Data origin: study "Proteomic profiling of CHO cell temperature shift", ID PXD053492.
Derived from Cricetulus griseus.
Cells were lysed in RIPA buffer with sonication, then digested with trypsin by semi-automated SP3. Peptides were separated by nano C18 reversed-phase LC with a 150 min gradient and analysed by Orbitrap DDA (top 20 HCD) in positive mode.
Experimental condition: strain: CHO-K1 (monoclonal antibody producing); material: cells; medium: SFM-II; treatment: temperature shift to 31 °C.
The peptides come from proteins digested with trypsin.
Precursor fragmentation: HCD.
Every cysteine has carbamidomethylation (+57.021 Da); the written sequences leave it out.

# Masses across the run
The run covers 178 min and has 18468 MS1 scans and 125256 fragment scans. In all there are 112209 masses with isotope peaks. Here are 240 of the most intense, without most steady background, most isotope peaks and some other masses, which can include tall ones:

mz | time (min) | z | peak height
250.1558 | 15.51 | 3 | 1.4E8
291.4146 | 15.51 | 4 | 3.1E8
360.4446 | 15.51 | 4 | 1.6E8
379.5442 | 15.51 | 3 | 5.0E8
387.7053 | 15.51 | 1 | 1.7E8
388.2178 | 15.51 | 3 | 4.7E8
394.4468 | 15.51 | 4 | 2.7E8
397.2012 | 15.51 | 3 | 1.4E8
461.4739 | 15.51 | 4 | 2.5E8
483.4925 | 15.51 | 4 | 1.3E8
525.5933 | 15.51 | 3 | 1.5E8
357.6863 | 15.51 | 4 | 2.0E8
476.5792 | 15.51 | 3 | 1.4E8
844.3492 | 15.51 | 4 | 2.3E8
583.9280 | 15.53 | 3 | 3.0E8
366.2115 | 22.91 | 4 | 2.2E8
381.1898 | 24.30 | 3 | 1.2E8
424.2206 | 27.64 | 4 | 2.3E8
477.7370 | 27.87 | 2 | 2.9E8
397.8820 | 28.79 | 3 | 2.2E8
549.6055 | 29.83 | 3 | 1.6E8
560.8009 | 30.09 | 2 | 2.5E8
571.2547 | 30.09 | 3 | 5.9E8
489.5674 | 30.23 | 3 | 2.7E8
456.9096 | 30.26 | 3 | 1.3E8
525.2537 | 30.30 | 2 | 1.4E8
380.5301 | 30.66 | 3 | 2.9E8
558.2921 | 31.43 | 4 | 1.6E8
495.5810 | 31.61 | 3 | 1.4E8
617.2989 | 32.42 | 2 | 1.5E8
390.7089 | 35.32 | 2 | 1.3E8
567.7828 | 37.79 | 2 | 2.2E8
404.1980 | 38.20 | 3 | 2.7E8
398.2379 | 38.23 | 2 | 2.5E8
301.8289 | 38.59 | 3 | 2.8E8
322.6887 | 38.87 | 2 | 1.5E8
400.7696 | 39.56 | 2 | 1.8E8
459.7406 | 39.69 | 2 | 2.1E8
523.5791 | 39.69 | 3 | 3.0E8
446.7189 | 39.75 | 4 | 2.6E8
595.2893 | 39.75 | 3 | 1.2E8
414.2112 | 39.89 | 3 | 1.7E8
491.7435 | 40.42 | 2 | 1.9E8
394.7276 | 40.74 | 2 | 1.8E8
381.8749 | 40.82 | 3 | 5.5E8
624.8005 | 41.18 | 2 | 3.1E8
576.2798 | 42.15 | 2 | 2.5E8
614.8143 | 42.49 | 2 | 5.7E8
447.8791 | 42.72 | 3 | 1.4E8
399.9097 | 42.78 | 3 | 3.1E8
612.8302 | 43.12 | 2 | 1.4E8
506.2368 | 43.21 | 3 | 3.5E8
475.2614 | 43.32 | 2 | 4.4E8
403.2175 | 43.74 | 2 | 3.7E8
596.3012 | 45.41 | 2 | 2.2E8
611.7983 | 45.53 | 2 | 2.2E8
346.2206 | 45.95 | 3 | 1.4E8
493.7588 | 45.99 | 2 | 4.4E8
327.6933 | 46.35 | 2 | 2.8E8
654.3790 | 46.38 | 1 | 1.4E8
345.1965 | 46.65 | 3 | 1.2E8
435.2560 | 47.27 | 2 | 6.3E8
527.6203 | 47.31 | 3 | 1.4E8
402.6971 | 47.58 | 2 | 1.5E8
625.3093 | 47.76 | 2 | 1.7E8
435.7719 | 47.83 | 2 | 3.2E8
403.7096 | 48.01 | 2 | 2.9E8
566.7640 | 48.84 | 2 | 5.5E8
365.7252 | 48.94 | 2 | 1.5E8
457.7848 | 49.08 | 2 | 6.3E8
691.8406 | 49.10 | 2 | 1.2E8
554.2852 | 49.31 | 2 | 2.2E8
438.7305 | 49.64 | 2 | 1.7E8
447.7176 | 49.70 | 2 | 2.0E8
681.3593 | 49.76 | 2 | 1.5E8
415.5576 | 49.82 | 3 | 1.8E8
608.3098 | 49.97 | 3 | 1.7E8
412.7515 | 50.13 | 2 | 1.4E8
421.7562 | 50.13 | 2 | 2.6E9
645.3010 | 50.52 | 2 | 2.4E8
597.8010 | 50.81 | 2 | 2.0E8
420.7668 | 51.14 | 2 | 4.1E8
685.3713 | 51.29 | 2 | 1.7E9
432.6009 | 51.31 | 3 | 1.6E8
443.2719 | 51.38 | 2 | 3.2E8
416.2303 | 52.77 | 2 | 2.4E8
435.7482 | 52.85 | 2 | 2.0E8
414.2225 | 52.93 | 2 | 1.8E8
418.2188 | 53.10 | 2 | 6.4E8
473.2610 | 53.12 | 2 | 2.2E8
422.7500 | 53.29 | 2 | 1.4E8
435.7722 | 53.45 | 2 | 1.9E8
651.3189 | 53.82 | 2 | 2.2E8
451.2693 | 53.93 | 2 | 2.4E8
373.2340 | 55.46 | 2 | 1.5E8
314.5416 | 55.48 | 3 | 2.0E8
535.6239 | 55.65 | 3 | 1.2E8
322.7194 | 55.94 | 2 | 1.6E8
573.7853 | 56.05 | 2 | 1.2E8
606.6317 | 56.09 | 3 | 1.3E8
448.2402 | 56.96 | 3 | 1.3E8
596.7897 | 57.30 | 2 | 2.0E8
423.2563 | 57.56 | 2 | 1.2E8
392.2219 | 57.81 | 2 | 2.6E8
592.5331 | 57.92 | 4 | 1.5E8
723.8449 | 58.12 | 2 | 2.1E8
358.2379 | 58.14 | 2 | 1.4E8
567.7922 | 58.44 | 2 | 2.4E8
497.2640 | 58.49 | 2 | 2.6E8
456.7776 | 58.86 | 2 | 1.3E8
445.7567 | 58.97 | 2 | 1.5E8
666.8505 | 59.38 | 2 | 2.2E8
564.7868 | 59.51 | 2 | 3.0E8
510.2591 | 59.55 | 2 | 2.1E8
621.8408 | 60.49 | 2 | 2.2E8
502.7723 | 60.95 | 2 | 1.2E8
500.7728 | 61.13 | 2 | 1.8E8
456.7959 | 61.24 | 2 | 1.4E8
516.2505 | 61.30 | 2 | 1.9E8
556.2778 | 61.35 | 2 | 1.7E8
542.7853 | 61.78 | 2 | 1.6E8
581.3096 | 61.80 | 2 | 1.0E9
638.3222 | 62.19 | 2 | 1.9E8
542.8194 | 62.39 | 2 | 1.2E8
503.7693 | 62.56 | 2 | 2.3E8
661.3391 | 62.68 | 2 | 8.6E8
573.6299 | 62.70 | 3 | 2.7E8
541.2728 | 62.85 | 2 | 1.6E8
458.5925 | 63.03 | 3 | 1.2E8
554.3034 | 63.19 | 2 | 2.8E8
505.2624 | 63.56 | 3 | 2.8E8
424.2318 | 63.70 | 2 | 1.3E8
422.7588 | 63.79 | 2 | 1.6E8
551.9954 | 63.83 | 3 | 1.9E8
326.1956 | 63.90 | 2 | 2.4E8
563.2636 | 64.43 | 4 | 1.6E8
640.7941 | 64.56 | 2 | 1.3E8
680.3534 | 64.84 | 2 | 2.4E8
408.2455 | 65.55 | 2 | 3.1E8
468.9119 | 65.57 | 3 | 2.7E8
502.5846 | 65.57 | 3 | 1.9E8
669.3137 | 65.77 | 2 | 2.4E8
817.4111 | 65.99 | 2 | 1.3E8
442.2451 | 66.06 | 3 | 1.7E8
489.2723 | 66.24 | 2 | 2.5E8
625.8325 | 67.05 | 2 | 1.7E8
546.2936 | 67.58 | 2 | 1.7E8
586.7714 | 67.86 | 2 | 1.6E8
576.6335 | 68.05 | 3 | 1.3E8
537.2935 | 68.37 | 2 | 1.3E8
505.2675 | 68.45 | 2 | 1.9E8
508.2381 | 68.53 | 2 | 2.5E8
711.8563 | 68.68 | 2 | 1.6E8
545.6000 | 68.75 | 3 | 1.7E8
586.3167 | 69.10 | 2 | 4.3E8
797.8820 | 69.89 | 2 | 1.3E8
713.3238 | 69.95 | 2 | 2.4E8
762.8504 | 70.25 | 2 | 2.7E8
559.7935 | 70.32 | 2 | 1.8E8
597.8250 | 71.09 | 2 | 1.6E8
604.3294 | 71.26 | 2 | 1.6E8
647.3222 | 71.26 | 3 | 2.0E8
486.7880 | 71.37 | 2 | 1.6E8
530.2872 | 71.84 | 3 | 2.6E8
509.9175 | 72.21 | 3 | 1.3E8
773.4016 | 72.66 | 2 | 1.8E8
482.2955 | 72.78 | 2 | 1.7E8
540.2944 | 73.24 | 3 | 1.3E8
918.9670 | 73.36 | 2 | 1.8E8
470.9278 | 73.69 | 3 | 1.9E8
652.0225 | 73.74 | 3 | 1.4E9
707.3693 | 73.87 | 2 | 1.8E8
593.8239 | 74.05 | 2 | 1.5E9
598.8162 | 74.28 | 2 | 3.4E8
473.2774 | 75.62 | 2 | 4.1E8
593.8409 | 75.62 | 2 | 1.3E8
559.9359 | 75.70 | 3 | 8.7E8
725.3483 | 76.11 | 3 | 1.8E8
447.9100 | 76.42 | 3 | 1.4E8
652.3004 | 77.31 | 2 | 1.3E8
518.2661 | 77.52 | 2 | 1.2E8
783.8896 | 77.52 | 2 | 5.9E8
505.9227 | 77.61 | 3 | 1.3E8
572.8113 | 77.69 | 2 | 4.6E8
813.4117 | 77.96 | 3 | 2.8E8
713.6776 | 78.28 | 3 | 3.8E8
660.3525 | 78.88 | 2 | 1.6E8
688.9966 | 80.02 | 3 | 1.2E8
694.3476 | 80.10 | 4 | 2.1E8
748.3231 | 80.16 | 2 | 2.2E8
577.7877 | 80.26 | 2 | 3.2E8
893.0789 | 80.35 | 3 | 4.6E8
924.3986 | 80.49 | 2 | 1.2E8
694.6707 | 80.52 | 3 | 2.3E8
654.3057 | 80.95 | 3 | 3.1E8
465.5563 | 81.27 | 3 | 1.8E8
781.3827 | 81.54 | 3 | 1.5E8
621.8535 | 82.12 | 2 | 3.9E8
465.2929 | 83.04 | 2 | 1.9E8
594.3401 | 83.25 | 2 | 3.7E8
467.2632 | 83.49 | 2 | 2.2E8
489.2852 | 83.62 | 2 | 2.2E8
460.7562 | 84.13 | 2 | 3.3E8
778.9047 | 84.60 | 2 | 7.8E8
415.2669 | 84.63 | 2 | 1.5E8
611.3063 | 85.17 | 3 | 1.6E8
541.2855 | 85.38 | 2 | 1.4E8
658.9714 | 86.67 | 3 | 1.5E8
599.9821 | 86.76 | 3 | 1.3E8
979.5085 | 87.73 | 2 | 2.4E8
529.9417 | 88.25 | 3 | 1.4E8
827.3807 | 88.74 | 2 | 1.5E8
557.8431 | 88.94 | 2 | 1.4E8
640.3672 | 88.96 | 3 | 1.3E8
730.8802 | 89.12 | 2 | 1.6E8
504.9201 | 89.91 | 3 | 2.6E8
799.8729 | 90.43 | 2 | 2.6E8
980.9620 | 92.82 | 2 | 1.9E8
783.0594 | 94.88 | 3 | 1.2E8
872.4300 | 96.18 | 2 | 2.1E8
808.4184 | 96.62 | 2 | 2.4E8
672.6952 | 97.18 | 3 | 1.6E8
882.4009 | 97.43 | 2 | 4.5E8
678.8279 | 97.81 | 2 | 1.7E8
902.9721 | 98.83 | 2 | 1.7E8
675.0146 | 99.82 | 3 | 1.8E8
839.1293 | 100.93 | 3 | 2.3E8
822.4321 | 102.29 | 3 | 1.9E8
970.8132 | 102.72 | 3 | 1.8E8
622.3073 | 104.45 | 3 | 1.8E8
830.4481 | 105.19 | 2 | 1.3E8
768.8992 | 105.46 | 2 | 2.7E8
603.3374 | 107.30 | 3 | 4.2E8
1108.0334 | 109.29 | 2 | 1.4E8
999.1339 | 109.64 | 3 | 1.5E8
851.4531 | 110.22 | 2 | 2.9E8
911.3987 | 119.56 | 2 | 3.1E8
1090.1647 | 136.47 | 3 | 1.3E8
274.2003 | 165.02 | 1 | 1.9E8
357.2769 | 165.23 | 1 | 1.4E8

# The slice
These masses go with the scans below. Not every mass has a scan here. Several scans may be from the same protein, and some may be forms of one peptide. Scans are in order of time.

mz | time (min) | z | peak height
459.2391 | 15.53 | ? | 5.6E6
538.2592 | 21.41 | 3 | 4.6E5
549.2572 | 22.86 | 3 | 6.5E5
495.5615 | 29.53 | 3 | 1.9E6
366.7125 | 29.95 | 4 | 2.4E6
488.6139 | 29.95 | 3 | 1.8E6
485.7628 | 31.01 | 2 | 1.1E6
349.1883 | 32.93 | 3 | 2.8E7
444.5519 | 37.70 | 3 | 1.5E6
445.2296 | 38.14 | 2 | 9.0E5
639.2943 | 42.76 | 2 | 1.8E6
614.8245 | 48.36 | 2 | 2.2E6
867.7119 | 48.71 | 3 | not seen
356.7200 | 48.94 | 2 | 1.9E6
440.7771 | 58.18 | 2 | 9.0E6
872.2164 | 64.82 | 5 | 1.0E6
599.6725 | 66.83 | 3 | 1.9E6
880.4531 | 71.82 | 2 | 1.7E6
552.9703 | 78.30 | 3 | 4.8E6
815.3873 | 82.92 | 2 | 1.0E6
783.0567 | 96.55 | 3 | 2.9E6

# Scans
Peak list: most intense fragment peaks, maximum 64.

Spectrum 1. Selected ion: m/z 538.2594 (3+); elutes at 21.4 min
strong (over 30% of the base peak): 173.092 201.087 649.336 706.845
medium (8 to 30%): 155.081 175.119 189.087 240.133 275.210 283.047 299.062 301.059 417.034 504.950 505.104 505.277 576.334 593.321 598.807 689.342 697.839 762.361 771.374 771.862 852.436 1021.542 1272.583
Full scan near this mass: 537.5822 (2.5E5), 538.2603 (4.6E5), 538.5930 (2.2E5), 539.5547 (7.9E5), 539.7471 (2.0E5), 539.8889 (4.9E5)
Labelled peaks: 173.09 -> a2, 189.09 -> internal TS, 201.09 -> b2, 275.21 -> y2, 576.33 -> y5, 598.81 -> y10++, 649.34 -> y11++, 697.84 -> y12-H2O++, 706.85 -> y12++, 762.36 -> y13-H2O++, 771.37 -> y13++, 852.44 -> y7
Ranked matches:
  AEDTSEKEFTAEKK [99%]

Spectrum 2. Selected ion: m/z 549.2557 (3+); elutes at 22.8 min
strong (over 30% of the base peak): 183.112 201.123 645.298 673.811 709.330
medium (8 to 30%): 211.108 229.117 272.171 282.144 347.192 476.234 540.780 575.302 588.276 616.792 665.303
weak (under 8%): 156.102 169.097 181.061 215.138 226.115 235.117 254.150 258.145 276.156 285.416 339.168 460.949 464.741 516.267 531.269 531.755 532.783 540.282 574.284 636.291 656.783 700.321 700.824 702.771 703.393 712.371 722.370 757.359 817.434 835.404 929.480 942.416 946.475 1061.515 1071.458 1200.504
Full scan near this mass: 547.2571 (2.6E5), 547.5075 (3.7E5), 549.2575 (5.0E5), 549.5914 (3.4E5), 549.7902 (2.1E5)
Labelled peaks: 201.12 -> a2, 211.11 -> b2-H2O, 229.12 -> b2, 258.15 -> y2-H2O, 276.16 -> y2, 282.14 -> b3-H2O, 339.17 -> b4-H2O, 347.19 -> y3, 464.74 -> y8-H2O++, 476.23 -> y4, 531.27 -> y9++, 575.30 -> y5, 588.28 -> y10++, 616.79 -> y11++, 636.29 -> y12-H2O++, 645.30 -> y12++, 665.30 -> y13-NH3++, 673.81 -> y13++, 700.32 -> y14-H2O++, 700.82 -> y14-NH3++, 703.39 -> y6, 709.33 -> y14++, 817.43 -> y7, 946.48 -> y8, 1061.52 -> y9, 1071.46 -> b11
Ranked matches:
  EVAGGGNDENKVEAEK [99%]

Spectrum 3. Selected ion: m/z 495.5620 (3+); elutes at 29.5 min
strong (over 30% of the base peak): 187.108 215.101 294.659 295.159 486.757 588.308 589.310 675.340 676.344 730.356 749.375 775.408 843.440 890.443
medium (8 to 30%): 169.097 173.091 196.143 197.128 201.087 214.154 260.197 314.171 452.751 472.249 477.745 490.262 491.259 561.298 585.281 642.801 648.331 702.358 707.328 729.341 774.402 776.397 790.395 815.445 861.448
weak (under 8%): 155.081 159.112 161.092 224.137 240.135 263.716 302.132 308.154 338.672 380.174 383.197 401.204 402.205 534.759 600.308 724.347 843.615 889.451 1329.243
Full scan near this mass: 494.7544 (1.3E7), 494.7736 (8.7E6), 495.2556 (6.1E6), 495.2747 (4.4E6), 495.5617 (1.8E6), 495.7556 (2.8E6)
Compared with scan 1, this peptide measures about 128.09 Da lighter. Recurring here: that scan's b2. Shifted by that mass, divided by the ion's charge: that scan's y7 to 724.35 (y6 here), y10++ to 534.76 (y9++ here), y11++ to 585.28 (y10++ here), y12++ to 642.80 (y11++ here), y13++ to 707.33 (y12++ here).
Labelled peaks: 173.09 -> a2, 201.09 -> b2, 534.76 -> y9++, 585.28 -> y10++, 642.80 -> y11++, 707.33 -> y12++, 724.35 -> y6
Ranked matches:
  AEDTSEKEFTAEK [90%]
Another precursor seems to contribute: VDVSPTSQR, charge 2, m/z 494.75; its peaks: 215.10 -> b2, 314.17 -> b3, 401.20 -> b4, 491.26 -> y4, 588.31 -> y5, 675.34 -> y6

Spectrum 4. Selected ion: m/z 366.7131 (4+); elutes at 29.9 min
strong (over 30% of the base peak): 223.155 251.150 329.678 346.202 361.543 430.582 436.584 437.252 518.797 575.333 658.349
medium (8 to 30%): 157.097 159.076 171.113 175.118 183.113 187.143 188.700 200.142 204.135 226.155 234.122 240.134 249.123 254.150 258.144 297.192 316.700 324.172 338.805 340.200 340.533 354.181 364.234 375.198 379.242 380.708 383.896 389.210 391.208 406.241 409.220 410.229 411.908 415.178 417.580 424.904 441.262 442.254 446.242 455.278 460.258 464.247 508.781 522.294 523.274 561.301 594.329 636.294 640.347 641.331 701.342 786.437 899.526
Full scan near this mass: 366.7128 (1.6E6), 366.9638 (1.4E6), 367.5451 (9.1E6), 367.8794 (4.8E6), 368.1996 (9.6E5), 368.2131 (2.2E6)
Labelled peaks: 157.10 -> b2, 258.14 -> y2-NH3, 329.68 -> y6++, 346.20 -> y9+++, 364.23 -> internal LHL, 379.24 -> internal HLK, 383.90 -> y10+++, 389.21 -> y3, 409.22 -> internal GTLH, 417.58 -> y11+++, 436.58 -> y12+++, 441.26 -> y8-H2O++, 460.26 -> y4, 518.80 -> y9++, 561.30 -> y5, 575.33 -> y10++, 640.35 -> y6-H2O, 641.33 -> y6-NH3, 658.35 -> y6, 786.44 -> y7, 899.53 -> y8
Ranked matches:
  GVGTLHLKPTANQK [99%]

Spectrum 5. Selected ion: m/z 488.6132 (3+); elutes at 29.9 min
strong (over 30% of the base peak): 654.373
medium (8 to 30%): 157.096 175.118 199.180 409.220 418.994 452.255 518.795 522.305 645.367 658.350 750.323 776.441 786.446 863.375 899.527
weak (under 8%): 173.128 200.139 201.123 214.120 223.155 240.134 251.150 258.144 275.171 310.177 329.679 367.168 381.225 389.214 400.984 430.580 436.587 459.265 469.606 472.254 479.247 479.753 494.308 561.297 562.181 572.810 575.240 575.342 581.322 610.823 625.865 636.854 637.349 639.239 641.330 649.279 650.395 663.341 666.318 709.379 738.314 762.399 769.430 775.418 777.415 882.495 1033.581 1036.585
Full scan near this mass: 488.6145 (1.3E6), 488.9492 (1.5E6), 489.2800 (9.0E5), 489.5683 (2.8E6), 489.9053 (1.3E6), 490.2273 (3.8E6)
The same neutral mass as scan 4, in a different charge state and at about the same time. Shared peaks include scan 4's y5, y6, y6++, y7, y8, y9++, y10++ and y12+++.
Labelled peaks: 157.10 -> b2, 214.12 -> b3, 223.16 -> internal LH-CO, 251.15 -> internal LH, 258.14 -> y2-NH3, 275.17 -> y2, 329.68 -> y6++, 389.21 -> y3, 409.22 -> internal GTLH, 436.59 -> y12+++, 469.61 -> y13+++, 518.80 -> y9++, 561.30 -> y5, 575.34 -> y10++, 625.87 -> y11++, 641.33 -> y6-NH3, 645.37 -> y12-H2O++, 654.37 -> y12++, 658.35 -> y6, 769.43 -> y7-NH3, 786.45 -> y7, 882.50 -> y8-NH3, 899.53 -> y8, 1036.59 -> y9
Ranked matches:
  GVGTLHLKPTANQK [99%]

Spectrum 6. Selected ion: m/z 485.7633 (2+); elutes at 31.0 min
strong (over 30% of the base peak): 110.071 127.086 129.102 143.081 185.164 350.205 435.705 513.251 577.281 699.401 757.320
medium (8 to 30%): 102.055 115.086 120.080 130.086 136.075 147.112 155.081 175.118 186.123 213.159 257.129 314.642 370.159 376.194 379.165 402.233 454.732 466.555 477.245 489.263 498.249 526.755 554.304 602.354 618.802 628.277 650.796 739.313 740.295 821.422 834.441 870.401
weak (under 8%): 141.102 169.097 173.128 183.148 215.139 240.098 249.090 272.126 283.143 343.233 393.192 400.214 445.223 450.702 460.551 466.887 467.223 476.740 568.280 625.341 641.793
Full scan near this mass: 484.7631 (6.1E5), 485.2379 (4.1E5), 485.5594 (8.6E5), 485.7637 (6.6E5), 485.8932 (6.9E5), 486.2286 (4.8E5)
Labelled peaks: 102.06 -> Imm-E, 115.09 -> a2, 129.10 -> y1-H2O, 130.09 -> y1-NH3, 143.08 -> b2, 147.11 -> y1, 272.13 -> b3, 350.21 -> y7++, 402.23 -> y4, 477.25 -> p-NH3++, 489.26 -> y5, 602.35 -> y6, 699.40 -> y7
Ranked matches:
  AAEPLSPSAK [99%]

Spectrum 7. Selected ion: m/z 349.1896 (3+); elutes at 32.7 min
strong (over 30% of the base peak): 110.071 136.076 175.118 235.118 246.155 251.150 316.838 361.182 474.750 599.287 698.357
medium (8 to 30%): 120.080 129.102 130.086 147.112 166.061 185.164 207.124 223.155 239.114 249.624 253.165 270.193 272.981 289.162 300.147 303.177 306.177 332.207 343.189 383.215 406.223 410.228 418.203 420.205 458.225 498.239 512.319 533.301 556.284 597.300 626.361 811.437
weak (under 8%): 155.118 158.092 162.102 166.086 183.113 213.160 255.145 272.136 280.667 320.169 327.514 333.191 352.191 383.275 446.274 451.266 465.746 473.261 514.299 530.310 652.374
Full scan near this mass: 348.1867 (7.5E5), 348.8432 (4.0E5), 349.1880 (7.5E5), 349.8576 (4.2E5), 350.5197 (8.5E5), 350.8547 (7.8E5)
Labelled peaks: 158.09 -> y1-NH3, 175.12 -> y1, 253.17 -> b2-NH3, 270.19 -> b2, 272.14 -> y2-NH3, 289.16 -> y2, 343.19 -> p-H2O+++, 383.28 -> b3, 420.21 -> y3, 458.23 -> y7-NH3++, 512.32 -> b4, 626.36 -> b5
Ranked matches:
  LRIENMNR [90%]

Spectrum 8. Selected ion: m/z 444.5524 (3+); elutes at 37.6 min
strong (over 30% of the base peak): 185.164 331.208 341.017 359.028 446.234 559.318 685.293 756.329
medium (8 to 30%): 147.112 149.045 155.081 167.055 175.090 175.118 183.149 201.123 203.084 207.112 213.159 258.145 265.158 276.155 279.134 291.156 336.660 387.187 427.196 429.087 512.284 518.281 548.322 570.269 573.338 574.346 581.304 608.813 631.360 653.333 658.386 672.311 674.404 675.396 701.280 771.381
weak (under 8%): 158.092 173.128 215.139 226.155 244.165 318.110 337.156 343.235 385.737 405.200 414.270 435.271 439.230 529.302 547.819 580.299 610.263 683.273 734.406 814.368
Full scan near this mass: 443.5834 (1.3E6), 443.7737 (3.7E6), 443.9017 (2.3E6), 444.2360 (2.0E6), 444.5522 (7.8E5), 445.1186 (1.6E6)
Labelled peaks: 147.11 -> y1, 258.15 -> y2-H2O, 276.16 -> y2, 387.19 -> y3-H2O, 405.20 -> y3, 518.28 -> y4, 580.30 -> y9++, 608.81 -> y10++, 631.36 -> y5, 683.27 -> b6-H2O, 701.28 -> b6, 814.37 -> b7
Ranked matches:
  DGNREEILEEK [90%]

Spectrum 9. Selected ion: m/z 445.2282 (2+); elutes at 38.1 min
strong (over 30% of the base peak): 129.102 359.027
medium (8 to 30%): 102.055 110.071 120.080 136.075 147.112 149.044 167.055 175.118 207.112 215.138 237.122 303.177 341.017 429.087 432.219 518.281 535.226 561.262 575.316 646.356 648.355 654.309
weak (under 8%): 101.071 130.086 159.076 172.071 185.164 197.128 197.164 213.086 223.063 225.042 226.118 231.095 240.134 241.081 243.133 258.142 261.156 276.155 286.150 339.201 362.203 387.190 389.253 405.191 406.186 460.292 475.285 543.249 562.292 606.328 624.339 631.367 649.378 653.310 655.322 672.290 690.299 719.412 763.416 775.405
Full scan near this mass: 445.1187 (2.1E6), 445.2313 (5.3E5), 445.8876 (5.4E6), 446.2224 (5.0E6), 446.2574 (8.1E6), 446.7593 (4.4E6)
Against scan 8, the neutral mass is about 442.19 Da lighter. Shared peaks include scan 8's y1, y2, y4 and y5.
Labelled peaks: 102.06 -> a1, 129.10 -> y1-H2O, 130.09 -> y1-NH3, 147.11 -> y1, 231.10 -> a2, 241.08 -> b2-H2O, 258.14 -> y2-H2O, 276.16 -> y2, 387.19 -> y3-H2O, 518.28 -> y4, 631.37 -> y5
Ranked matches:
  EEILEEK [90%]
Another precursor seems to contribute: KLFADAEEEQR, charge 3, m/z 445.89; its peaks: 175.12 -> y1, 303.18 -> y2, 389.25 -> b3, 432.22 -> y3, 460.29 -> b4, 561.26 -> y4, 575.32 -> b5, 646.36 -> b6, 690.30 -> y5

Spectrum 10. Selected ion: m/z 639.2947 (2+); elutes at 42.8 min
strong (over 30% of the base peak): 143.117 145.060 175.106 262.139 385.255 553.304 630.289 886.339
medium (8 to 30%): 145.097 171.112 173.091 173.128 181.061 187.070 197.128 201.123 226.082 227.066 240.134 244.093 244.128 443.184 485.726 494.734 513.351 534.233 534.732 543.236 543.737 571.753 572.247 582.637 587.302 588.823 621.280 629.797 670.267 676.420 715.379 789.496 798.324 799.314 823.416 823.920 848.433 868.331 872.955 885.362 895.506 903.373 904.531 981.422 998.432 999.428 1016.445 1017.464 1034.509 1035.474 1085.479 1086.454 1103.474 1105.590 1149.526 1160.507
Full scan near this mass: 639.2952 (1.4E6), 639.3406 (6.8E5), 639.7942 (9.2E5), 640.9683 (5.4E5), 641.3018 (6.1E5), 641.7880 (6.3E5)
Labelled peaks: 145.06 -> internal SG, 173.13 -> internal SL-CO, 175.11 -> y2, 187.07 -> internal GE, 201.12 -> internal SL, 226.08 -> b2-H2O, 227.07 -> b2-NH3, 244.09 -> b2, 244.13 -> y3-H2O, 262.14 -> y3, 443.18 -> b8-H2O++, 543.24 -> b10-H2O++, 543.74 -> b10-NH3++, 571.75 -> b11-H2O++, 572.25 -> b11-NH3++, 630.29 -> p-H2O++, 670.27 -> b6-NH3, 798.32 -> b7-H2O, 799.31 -> b7-NH3, 848.43 -> y8, 885.36 -> b8-H2O, 886.34 -> b8-NH3, 903.37 -> b8, 998.43 -> b9-H2O, 999.43 -> b9-NH3, 1016.45 -> b9, 1017.46 -> y10-NH3, 1034.51 -> y10, 1085.48 -> b10-H2O, 1086.45 -> b10-NH3, 1103.47 -> b10, 1149.53 -> y11, 1160.51 -> b11
Ranked matches:
  QDGEKEESLSGV [99%]

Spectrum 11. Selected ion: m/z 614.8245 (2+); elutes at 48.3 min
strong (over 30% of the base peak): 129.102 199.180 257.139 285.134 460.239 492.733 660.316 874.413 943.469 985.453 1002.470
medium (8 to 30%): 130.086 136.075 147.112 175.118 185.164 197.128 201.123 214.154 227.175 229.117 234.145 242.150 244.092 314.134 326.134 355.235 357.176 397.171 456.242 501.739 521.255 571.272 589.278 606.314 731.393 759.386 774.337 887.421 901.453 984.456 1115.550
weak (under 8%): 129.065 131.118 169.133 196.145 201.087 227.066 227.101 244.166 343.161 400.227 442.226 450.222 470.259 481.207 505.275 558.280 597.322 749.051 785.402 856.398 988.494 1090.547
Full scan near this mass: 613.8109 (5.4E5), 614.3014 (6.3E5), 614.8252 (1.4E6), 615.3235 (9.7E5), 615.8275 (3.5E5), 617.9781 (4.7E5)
Labelled peaks: 129.10 -> y1-H2O, 130.09 -> y1-NH3, 147.11 -> y1, 199.18 -> a2, 201.09 -> internal AE, 214.15 -> internal LQ-CO, 227.10 -> internal EP, 227.18 -> b2, 234.15 -> y2, 242.15 -> internal LQ, 244.09 -> internal QD, 314.13 -> internal PES, 343.16 -> internal QDV, 355.24 -> b3, 357.18 -> internal LQD, 442.23 -> y4-H2O, 456.24 -> internal LQDV, 460.24 -> y4, 470.26 -> b4, 492.73 -> y9-H2O++, 501.74 -> y9++, 558.28 -> y10++, 571.27 -> y5-H2O, 589.28 -> y5, 606.31 -> p-NH3++, 660.32 -> y6, 759.39 -> y7, 856.40 -> y8-H2O, 874.41 -> y8, 984.46 -> y9-H2O, 985.45 -> y9-NH3, 1002.47 -> y9, 1115.55 -> y10
Ranked matches:
  ILQDVAEPESK [99%]
Another precursor seems to contribute: HFPDPIASSEK, charge 2, m/z 614.30; its peaks: 285.13 -> b2, 450.22 -> y4, 521.26 -> y5, 731.39 -> y7, 943.47 -> y9

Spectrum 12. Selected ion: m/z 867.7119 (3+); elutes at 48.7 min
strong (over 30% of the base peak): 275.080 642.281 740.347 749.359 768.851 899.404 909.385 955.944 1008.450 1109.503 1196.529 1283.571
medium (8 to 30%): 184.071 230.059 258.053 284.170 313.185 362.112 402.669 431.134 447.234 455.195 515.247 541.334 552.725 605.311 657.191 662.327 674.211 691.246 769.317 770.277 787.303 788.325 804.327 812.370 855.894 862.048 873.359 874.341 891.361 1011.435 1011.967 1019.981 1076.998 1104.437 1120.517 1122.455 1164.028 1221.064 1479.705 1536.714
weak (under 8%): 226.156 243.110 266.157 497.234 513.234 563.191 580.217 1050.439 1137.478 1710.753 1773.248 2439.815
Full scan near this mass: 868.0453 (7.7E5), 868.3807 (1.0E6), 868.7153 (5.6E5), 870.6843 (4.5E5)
Labelled peaks: 243.11 -> internal NQ, 258.05 -> b2-NH3, 275.08 -> b2, 284.17 -> y2, 362.11 -> b3, 431.13 -> b4-H2O, 447.23 -> y3, 455.20 -> y8++, 563.19 -> b5, 605.31 -> y5, 642.28 -> y12++, 662.33 -> y6, 674.21 -> b6-NH3, 691.25 -> b6, 740.35 -> y14++, 749.36 -> y7, 768.85 -> y15++, 787.30 -> b7-NH3, 804.33 -> b7, 812.37 -> y16++, 855.89 -> y17++, 862.05 -> p-NH3+++, 873.36 -> b8-H2O, 874.34 -> b8-NH3, 891.36 -> b8, 899.40 -> y18++, 909.39 -> y8, 955.94 -> y19++, 1008.45 -> y9, 1019.98 -> y20++, 1077.00 -> y21++, 1104.44 -> b11-H2O, 1109.50 -> y10, 1120.52 -> y22++, 1122.46 -> b11, 1164.03 -> y23++, 1196.53 -> y11, 1221.06 -> y24++, 1283.57 -> y12, 1479.71 -> y14, 1536.71 -> y15, 1710.75 -> y17
Ranked matches:
  CNSSNQLSSSGPVSSTVCSGSAYHK [99%]

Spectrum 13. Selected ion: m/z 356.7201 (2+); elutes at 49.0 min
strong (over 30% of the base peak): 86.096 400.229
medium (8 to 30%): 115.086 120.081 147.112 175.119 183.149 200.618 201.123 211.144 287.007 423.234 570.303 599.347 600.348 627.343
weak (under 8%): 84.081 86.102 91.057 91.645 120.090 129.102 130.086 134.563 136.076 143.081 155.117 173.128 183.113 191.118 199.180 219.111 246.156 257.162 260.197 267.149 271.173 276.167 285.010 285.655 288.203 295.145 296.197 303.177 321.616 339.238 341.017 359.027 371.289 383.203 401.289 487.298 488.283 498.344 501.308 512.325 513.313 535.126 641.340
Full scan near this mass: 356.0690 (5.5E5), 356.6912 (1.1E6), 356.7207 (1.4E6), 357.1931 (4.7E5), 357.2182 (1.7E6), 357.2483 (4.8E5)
Labelled peaks: 84.08 -> Imm-K-NH3, 86.10 -> Imm-L/I, 129.10 -> y1-H2O, 130.09 -> y1-NH3, 147.11 -> y1, 183.15 -> a2, 211.14 -> b2, 260.20 -> y2, 599.35 -> y6
Ranked matches:
  LPNAGIK [25%]
  something else [75%]

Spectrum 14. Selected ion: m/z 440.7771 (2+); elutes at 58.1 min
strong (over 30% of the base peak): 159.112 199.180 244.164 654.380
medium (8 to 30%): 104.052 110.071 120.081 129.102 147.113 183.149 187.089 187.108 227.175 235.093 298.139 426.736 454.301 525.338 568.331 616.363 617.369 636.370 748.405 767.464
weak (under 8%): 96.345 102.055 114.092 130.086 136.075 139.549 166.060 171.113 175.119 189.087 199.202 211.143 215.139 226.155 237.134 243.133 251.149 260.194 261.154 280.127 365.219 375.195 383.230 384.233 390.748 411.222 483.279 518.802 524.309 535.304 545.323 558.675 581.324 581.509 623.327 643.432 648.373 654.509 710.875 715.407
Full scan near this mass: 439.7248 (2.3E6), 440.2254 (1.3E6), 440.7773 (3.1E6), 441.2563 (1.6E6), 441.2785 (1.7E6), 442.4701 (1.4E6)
Labelled peaks: 102.06 -> Imm-E, 129.10 -> y1-H2O, 130.09 -> y1-NH3, 147.11 -> y1, 183.15 -> internal PI-CO, 199.18 -> a2, 211.14 -> internal PI, 215.14 -> internal IE-CO, 226.16 -> y2-H2O, 227.18 -> b2, 243.13 -> internal IE, 244.16 -> y2, 280.13 -> internal EAP-H2O, 298.14 -> internal EAP, 384.23 -> y7++, 411.22 -> internal IEAP, 454.30 -> y4, 524.31 -> b5, 525.34 -> y5, 636.37 -> y6-H2O, 654.38 -> y6, 767.46 -> y7
Ranked matches:
  IIEAPIPK [99%]

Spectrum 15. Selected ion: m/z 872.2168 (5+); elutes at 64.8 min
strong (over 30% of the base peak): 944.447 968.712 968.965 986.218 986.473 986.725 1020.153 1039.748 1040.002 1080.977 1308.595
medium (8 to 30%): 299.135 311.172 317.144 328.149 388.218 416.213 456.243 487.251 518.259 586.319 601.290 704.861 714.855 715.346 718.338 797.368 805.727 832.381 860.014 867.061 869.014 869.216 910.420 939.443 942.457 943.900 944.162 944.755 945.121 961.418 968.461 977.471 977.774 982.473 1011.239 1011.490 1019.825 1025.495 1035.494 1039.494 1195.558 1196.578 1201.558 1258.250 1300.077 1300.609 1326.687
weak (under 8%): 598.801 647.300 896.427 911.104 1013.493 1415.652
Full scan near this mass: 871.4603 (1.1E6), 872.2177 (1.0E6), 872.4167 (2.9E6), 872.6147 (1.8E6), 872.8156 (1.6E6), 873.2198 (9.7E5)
Labelled peaks: 299.14 -> b3-H2O, 317.14 -> b3, 328.15 -> internal PET, 388.22 -> a4, 416.21 -> b4, 456.24 -> internal PETK, 487.25 -> b5, 518.26 -> y5, 586.32 -> b6, 601.29 -> b11++, 647.30 -> y6, 714.86 -> b14++, 718.34 -> y7, 797.37 -> y21+++, 832.38 -> y8, 910.42 -> y16++, 961.42 -> y9, 1019.83 -> y28+++, 1020.15 -> y28+++ isotope, 1080.98 -> y19++, 1195.56 -> y21++, 1201.56 -> b11, 1300.08 -> y23-NH3++, 1308.60 -> y23++, 1415.65 -> y25++
Ranked matches:
  TTNVAVEENKDVGAVTIPETKPEDVKEECNVENAENGEAK [90%]

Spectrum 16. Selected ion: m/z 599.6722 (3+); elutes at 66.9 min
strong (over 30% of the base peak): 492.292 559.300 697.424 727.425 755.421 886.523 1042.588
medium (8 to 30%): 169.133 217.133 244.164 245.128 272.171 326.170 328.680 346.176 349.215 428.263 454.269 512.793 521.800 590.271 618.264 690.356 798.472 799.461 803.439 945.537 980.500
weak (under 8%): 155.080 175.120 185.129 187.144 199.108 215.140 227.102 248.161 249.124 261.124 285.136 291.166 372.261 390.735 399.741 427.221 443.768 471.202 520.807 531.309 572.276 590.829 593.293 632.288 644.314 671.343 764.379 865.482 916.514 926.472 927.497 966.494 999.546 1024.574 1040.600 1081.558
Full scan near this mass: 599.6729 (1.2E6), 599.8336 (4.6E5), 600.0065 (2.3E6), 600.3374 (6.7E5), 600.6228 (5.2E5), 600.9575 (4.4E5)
Labelled peaks: 199.11 -> internal TP, 217.13 -> internal PF-CO, 227.10 -> internal PE, 244.16 -> y2, 245.13 -> internal PF, 249.12 -> internal FT, 326.17 -> internal PEV, 328.68 -> b6++, 346.18 -> internal PFT, 349.22 -> y6++, 372.26 -> y3, 390.74 -> y7-H2O++, 399.74 -> y7++, 427.22 -> internal TPEV, 428.26 -> b4, 512.79 -> y9-H2O++, 521.80 -> y9++, 531.31 -> a5, 559.30 -> b5, 671.34 -> internal PFTPEV, 697.42 -> y6, 727.43 -> a7, 755.42 -> b7, 798.47 -> y7, 945.54 -> y8, 999.55 -> b9, 1024.57 -> y9-H2O, 1042.59 -> y9
Ranked matches:
  RLSAMPVPFTPEVKPK [99%]

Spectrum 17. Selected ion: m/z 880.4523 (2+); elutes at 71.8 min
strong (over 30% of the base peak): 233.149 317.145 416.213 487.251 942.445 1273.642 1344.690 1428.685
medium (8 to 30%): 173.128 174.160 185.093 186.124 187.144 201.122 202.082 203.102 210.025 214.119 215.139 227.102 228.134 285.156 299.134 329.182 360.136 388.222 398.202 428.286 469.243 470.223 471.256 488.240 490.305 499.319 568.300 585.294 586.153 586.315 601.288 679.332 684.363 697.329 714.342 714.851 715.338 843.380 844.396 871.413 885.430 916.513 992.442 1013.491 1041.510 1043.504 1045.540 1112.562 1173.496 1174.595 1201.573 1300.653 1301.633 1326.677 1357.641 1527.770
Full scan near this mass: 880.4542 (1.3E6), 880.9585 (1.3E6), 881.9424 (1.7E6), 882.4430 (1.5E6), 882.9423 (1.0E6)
Relative to scan 15, this peptide measures about 2597.16 Da lighter. Shared peaks include that scan's b3, b4, b5, b6, b11, b11++ and b14++.
Labelled peaks: 173.13 -> internal VT-CO, 185.09 -> b2-H2O, 186.12 -> internal NV-CO, 201.12 -> internal VT, 203.10 -> b2, 214.12 -> internal NV, 215.14 -> y2-H2O, 228.13 -> internal VGA, 233.15 -> y2, 285.16 -> internal NVA, 299.13 -> b3-H2O, 317.15 -> b3, 329.18 -> internal GAVT, 398.20 -> b4-H2O, 416.21 -> b4, 469.24 -> b5-H2O, 470.22 -> b5-NH3, 487.25 -> b5, 568.30 -> b6-H2O, 586.32 -> b6, 601.29 -> b11++, 679.33 -> b13++, 714.85 -> b14++, 844.40 -> b8, 916.51 -> y9, 1045.54 -> y10, 1174.60 -> y11, 1201.57 -> b11, 1273.64 -> y12, 1300.65 -> b12, 1326.68 -> y13-H2O, 1344.69 -> y13, 1357.64 -> b13, 1428.69 -> b14, 1527.77 -> b15
Ranked matches:
  TTNVAVEENKDVGAVTI [99%]

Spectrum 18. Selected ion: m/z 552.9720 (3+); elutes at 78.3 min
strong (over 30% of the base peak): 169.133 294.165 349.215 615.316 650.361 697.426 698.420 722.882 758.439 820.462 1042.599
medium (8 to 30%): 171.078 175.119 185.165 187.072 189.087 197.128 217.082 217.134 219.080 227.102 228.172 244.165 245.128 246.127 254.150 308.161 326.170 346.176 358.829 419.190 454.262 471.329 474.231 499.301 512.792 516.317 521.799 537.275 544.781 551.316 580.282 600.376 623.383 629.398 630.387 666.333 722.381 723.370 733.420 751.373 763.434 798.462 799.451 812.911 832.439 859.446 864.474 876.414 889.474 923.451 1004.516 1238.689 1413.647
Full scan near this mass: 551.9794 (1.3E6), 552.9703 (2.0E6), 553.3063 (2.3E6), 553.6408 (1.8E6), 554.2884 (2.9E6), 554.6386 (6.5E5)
Compared with scan 16, this peptide measures about 140.10 Da lighter. Recurring here: that scan's y2, y6, y6++, y7, y9 and y9++. Shifted by that mass: scan 16's b5 to 419.19 (b4 here), b7 to 615.32 (b6 here), b9 to 859.45 (b8 here).
Labelled peaks: 244.17 -> y2, 254.15 -> b3-H2O, 308.16 -> internal PEV-H2O, 326.17 -> internal PEV, 346.18 -> internal PFT, 349.22 -> y6++, 419.19 -> b4, 454.26 -> internal PEVK, 471.33 -> y4, 512.79 -> y9-H2O++, 521.80 -> y9++, 551.32 -> b6-CH4SO, 600.38 -> y5, 615.32 -> b6, 697.43 -> y6, 798.46 -> y7, 859.45 -> b8, 1042.60 -> y9
Ranked matches:
  LSAM[Oxidation]PVPFTPEVKPK [99%]
Another precursor seems to contribute: TDMELEVLR, charge 2, m/z 553.28; its peaks: 175.12 -> y1, 217.08 -> b2, 516.32 -> y4, 629.40 -> y5, 758.44 -> y6, 889.47 -> y7

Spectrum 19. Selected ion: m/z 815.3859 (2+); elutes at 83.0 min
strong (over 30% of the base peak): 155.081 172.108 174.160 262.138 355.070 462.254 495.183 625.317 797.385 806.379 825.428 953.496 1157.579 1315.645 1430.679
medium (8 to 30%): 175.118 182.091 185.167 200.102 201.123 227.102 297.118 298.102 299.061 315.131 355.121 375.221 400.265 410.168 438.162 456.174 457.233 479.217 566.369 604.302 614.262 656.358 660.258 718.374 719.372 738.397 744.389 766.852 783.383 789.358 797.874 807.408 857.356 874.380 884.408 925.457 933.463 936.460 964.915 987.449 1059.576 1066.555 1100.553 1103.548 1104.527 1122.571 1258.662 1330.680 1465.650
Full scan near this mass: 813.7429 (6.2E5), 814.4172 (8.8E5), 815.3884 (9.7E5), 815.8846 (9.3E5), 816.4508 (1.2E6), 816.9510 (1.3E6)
Labelled peaks: 172.11 -> a2, 182.09 -> b2-H2O, 200.10 -> b2, 201.12 -> internal SI, 262.14 -> y2, 297.12 -> b3-H2O, 298.10 -> b3-NH3, 315.13 -> b3, 355.12 -> b4-NH3, 375.22 -> y3, 456.17 -> b5-NH3, 462.25 -> y4, 625.32 -> y5, 660.26 -> b7-NH3, 738.40 -> y6, 806.38 -> p-H2O++, 825.43 -> y7, 874.38 -> b9-H2O, 936.46 -> y8-NH3, 953.50 -> y8, 987.45 -> b10-H2O, 1100.55 -> y9, 1157.58 -> y10, 1315.65 -> y12, 1430.68 -> y13, 1465.65 -> b14-H2O
Ranked matches:
  QADGTGFQSIYSLDK [99%]

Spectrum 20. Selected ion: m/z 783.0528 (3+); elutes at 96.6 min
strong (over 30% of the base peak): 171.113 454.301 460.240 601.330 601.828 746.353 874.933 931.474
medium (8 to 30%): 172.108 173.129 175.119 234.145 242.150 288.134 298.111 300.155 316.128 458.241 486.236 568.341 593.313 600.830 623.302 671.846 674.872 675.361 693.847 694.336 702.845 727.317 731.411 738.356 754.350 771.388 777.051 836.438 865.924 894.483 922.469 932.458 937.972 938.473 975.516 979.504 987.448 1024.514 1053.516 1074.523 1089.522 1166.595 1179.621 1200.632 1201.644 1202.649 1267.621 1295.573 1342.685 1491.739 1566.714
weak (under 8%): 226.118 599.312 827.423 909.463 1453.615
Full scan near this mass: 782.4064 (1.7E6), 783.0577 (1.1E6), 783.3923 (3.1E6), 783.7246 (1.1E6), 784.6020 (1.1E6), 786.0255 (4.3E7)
Relative to scan 19, this peptide measures about 717.38 Da heavier. Shifted by that mass: that scan's y2 to 979.50 (y8 here), y4 to 1179.62 (y10 here), y5 to 1342.69 (y11 here).
Labelled peaks: 172.11 -> a2, 234.15 -> y2, 460.24 -> y4, 623.30 -> y5, 671.85 -> y11++, 777.05 -> p-H2O+++, 827.42 -> y14-NH3++, 909.46 -> y15++, 937.97 -> y16++, 938.47 -> y16++ isotope, 979.50 -> y8, 987.45 -> b10-H2O, 1074.52 -> y19++, 1179.62 -> y10, 1342.69 -> y11
Ranked matches:
  QADGTGFQSIYSLDKLYPESK [90%]

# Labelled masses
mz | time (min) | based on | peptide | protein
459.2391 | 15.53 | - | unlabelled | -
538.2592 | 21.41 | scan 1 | AEDTSEKEFTAEKK | Nup50
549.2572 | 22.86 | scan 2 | EVAGGGNDENKVEAEK | Hmgn5
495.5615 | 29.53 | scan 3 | AEDTSEKEFTAEK | Nup50
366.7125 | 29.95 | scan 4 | GVGTLHLKPTANQK | Nup50
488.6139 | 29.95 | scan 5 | GVGTLHLKPTANQK | Nup50
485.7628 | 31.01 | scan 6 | AAEPLSPSAK | Supv3l1
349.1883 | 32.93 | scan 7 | LRIENMNR | Large ribosomal subunit protein mL62 (G3GTG0)
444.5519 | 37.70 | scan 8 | DGNREEILEEK | Hmgn5
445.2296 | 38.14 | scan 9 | EEILEEK | Hmgn5
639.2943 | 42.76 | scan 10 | QDGEKEESLSGV | Hmgn5
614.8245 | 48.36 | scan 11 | ILQDVAEPESK | Rrm2
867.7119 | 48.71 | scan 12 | CNSSNQLSSSGPVSSTVCSGSAYHK | Nup50
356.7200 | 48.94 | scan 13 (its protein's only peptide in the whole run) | LPNAGIK (only a guess) | Uncharacterized protein (G3HTD2), if the peptide is right (rests on one peptide)
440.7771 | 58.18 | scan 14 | IIEAPIPK | Hmgn5
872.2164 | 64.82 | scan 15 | TTNVAVEENKDVGAVTIPETKPEDVKEECNVENAENGEAK | Hmgn5
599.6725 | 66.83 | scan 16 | RLSAMPVPFTPEVKPK | Hmgn5
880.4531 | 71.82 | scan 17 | TTNVAVEENKDVGAVTI | Hmgn5
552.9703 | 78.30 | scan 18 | LSAM[Oxidation]PVPFTPEVKPK | Hmgn5
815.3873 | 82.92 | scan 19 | QADGTGFQSIYSLDK | Large ribosomal subunit protein mL62 (G3GTG0)
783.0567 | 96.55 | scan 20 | QADGTGFQSIYSLDKLYPESK | Large ribosomal subunit protein mL62 (G3GTG0)

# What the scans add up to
- Scans 1, 3, 4, 5 and 12: 4 peptides of Nuclear pore complex protein Nup50 (Nup50, A0A3L7IAH2). These scans cover residues 135-159, 245-258 and 378-391 of its 469 residues.
- Scans 2, 8, 9, 10, 14, 15, 16, 17 and 18: 9 peptides of High-mobility group nucleosome binding domain 5 (Hmgn5, G3I1P6). These scans cover residues 20-35, 45-92, 149-159, 262-277 and 286-297 of its 297 residues.
- Scans 7, 19 and 20: 3 peptides of Large ribosomal subunit protein mL62 (I79_000944, G3GTG0). These scans cover residues 40-60 and 185-192 of its 213 residues.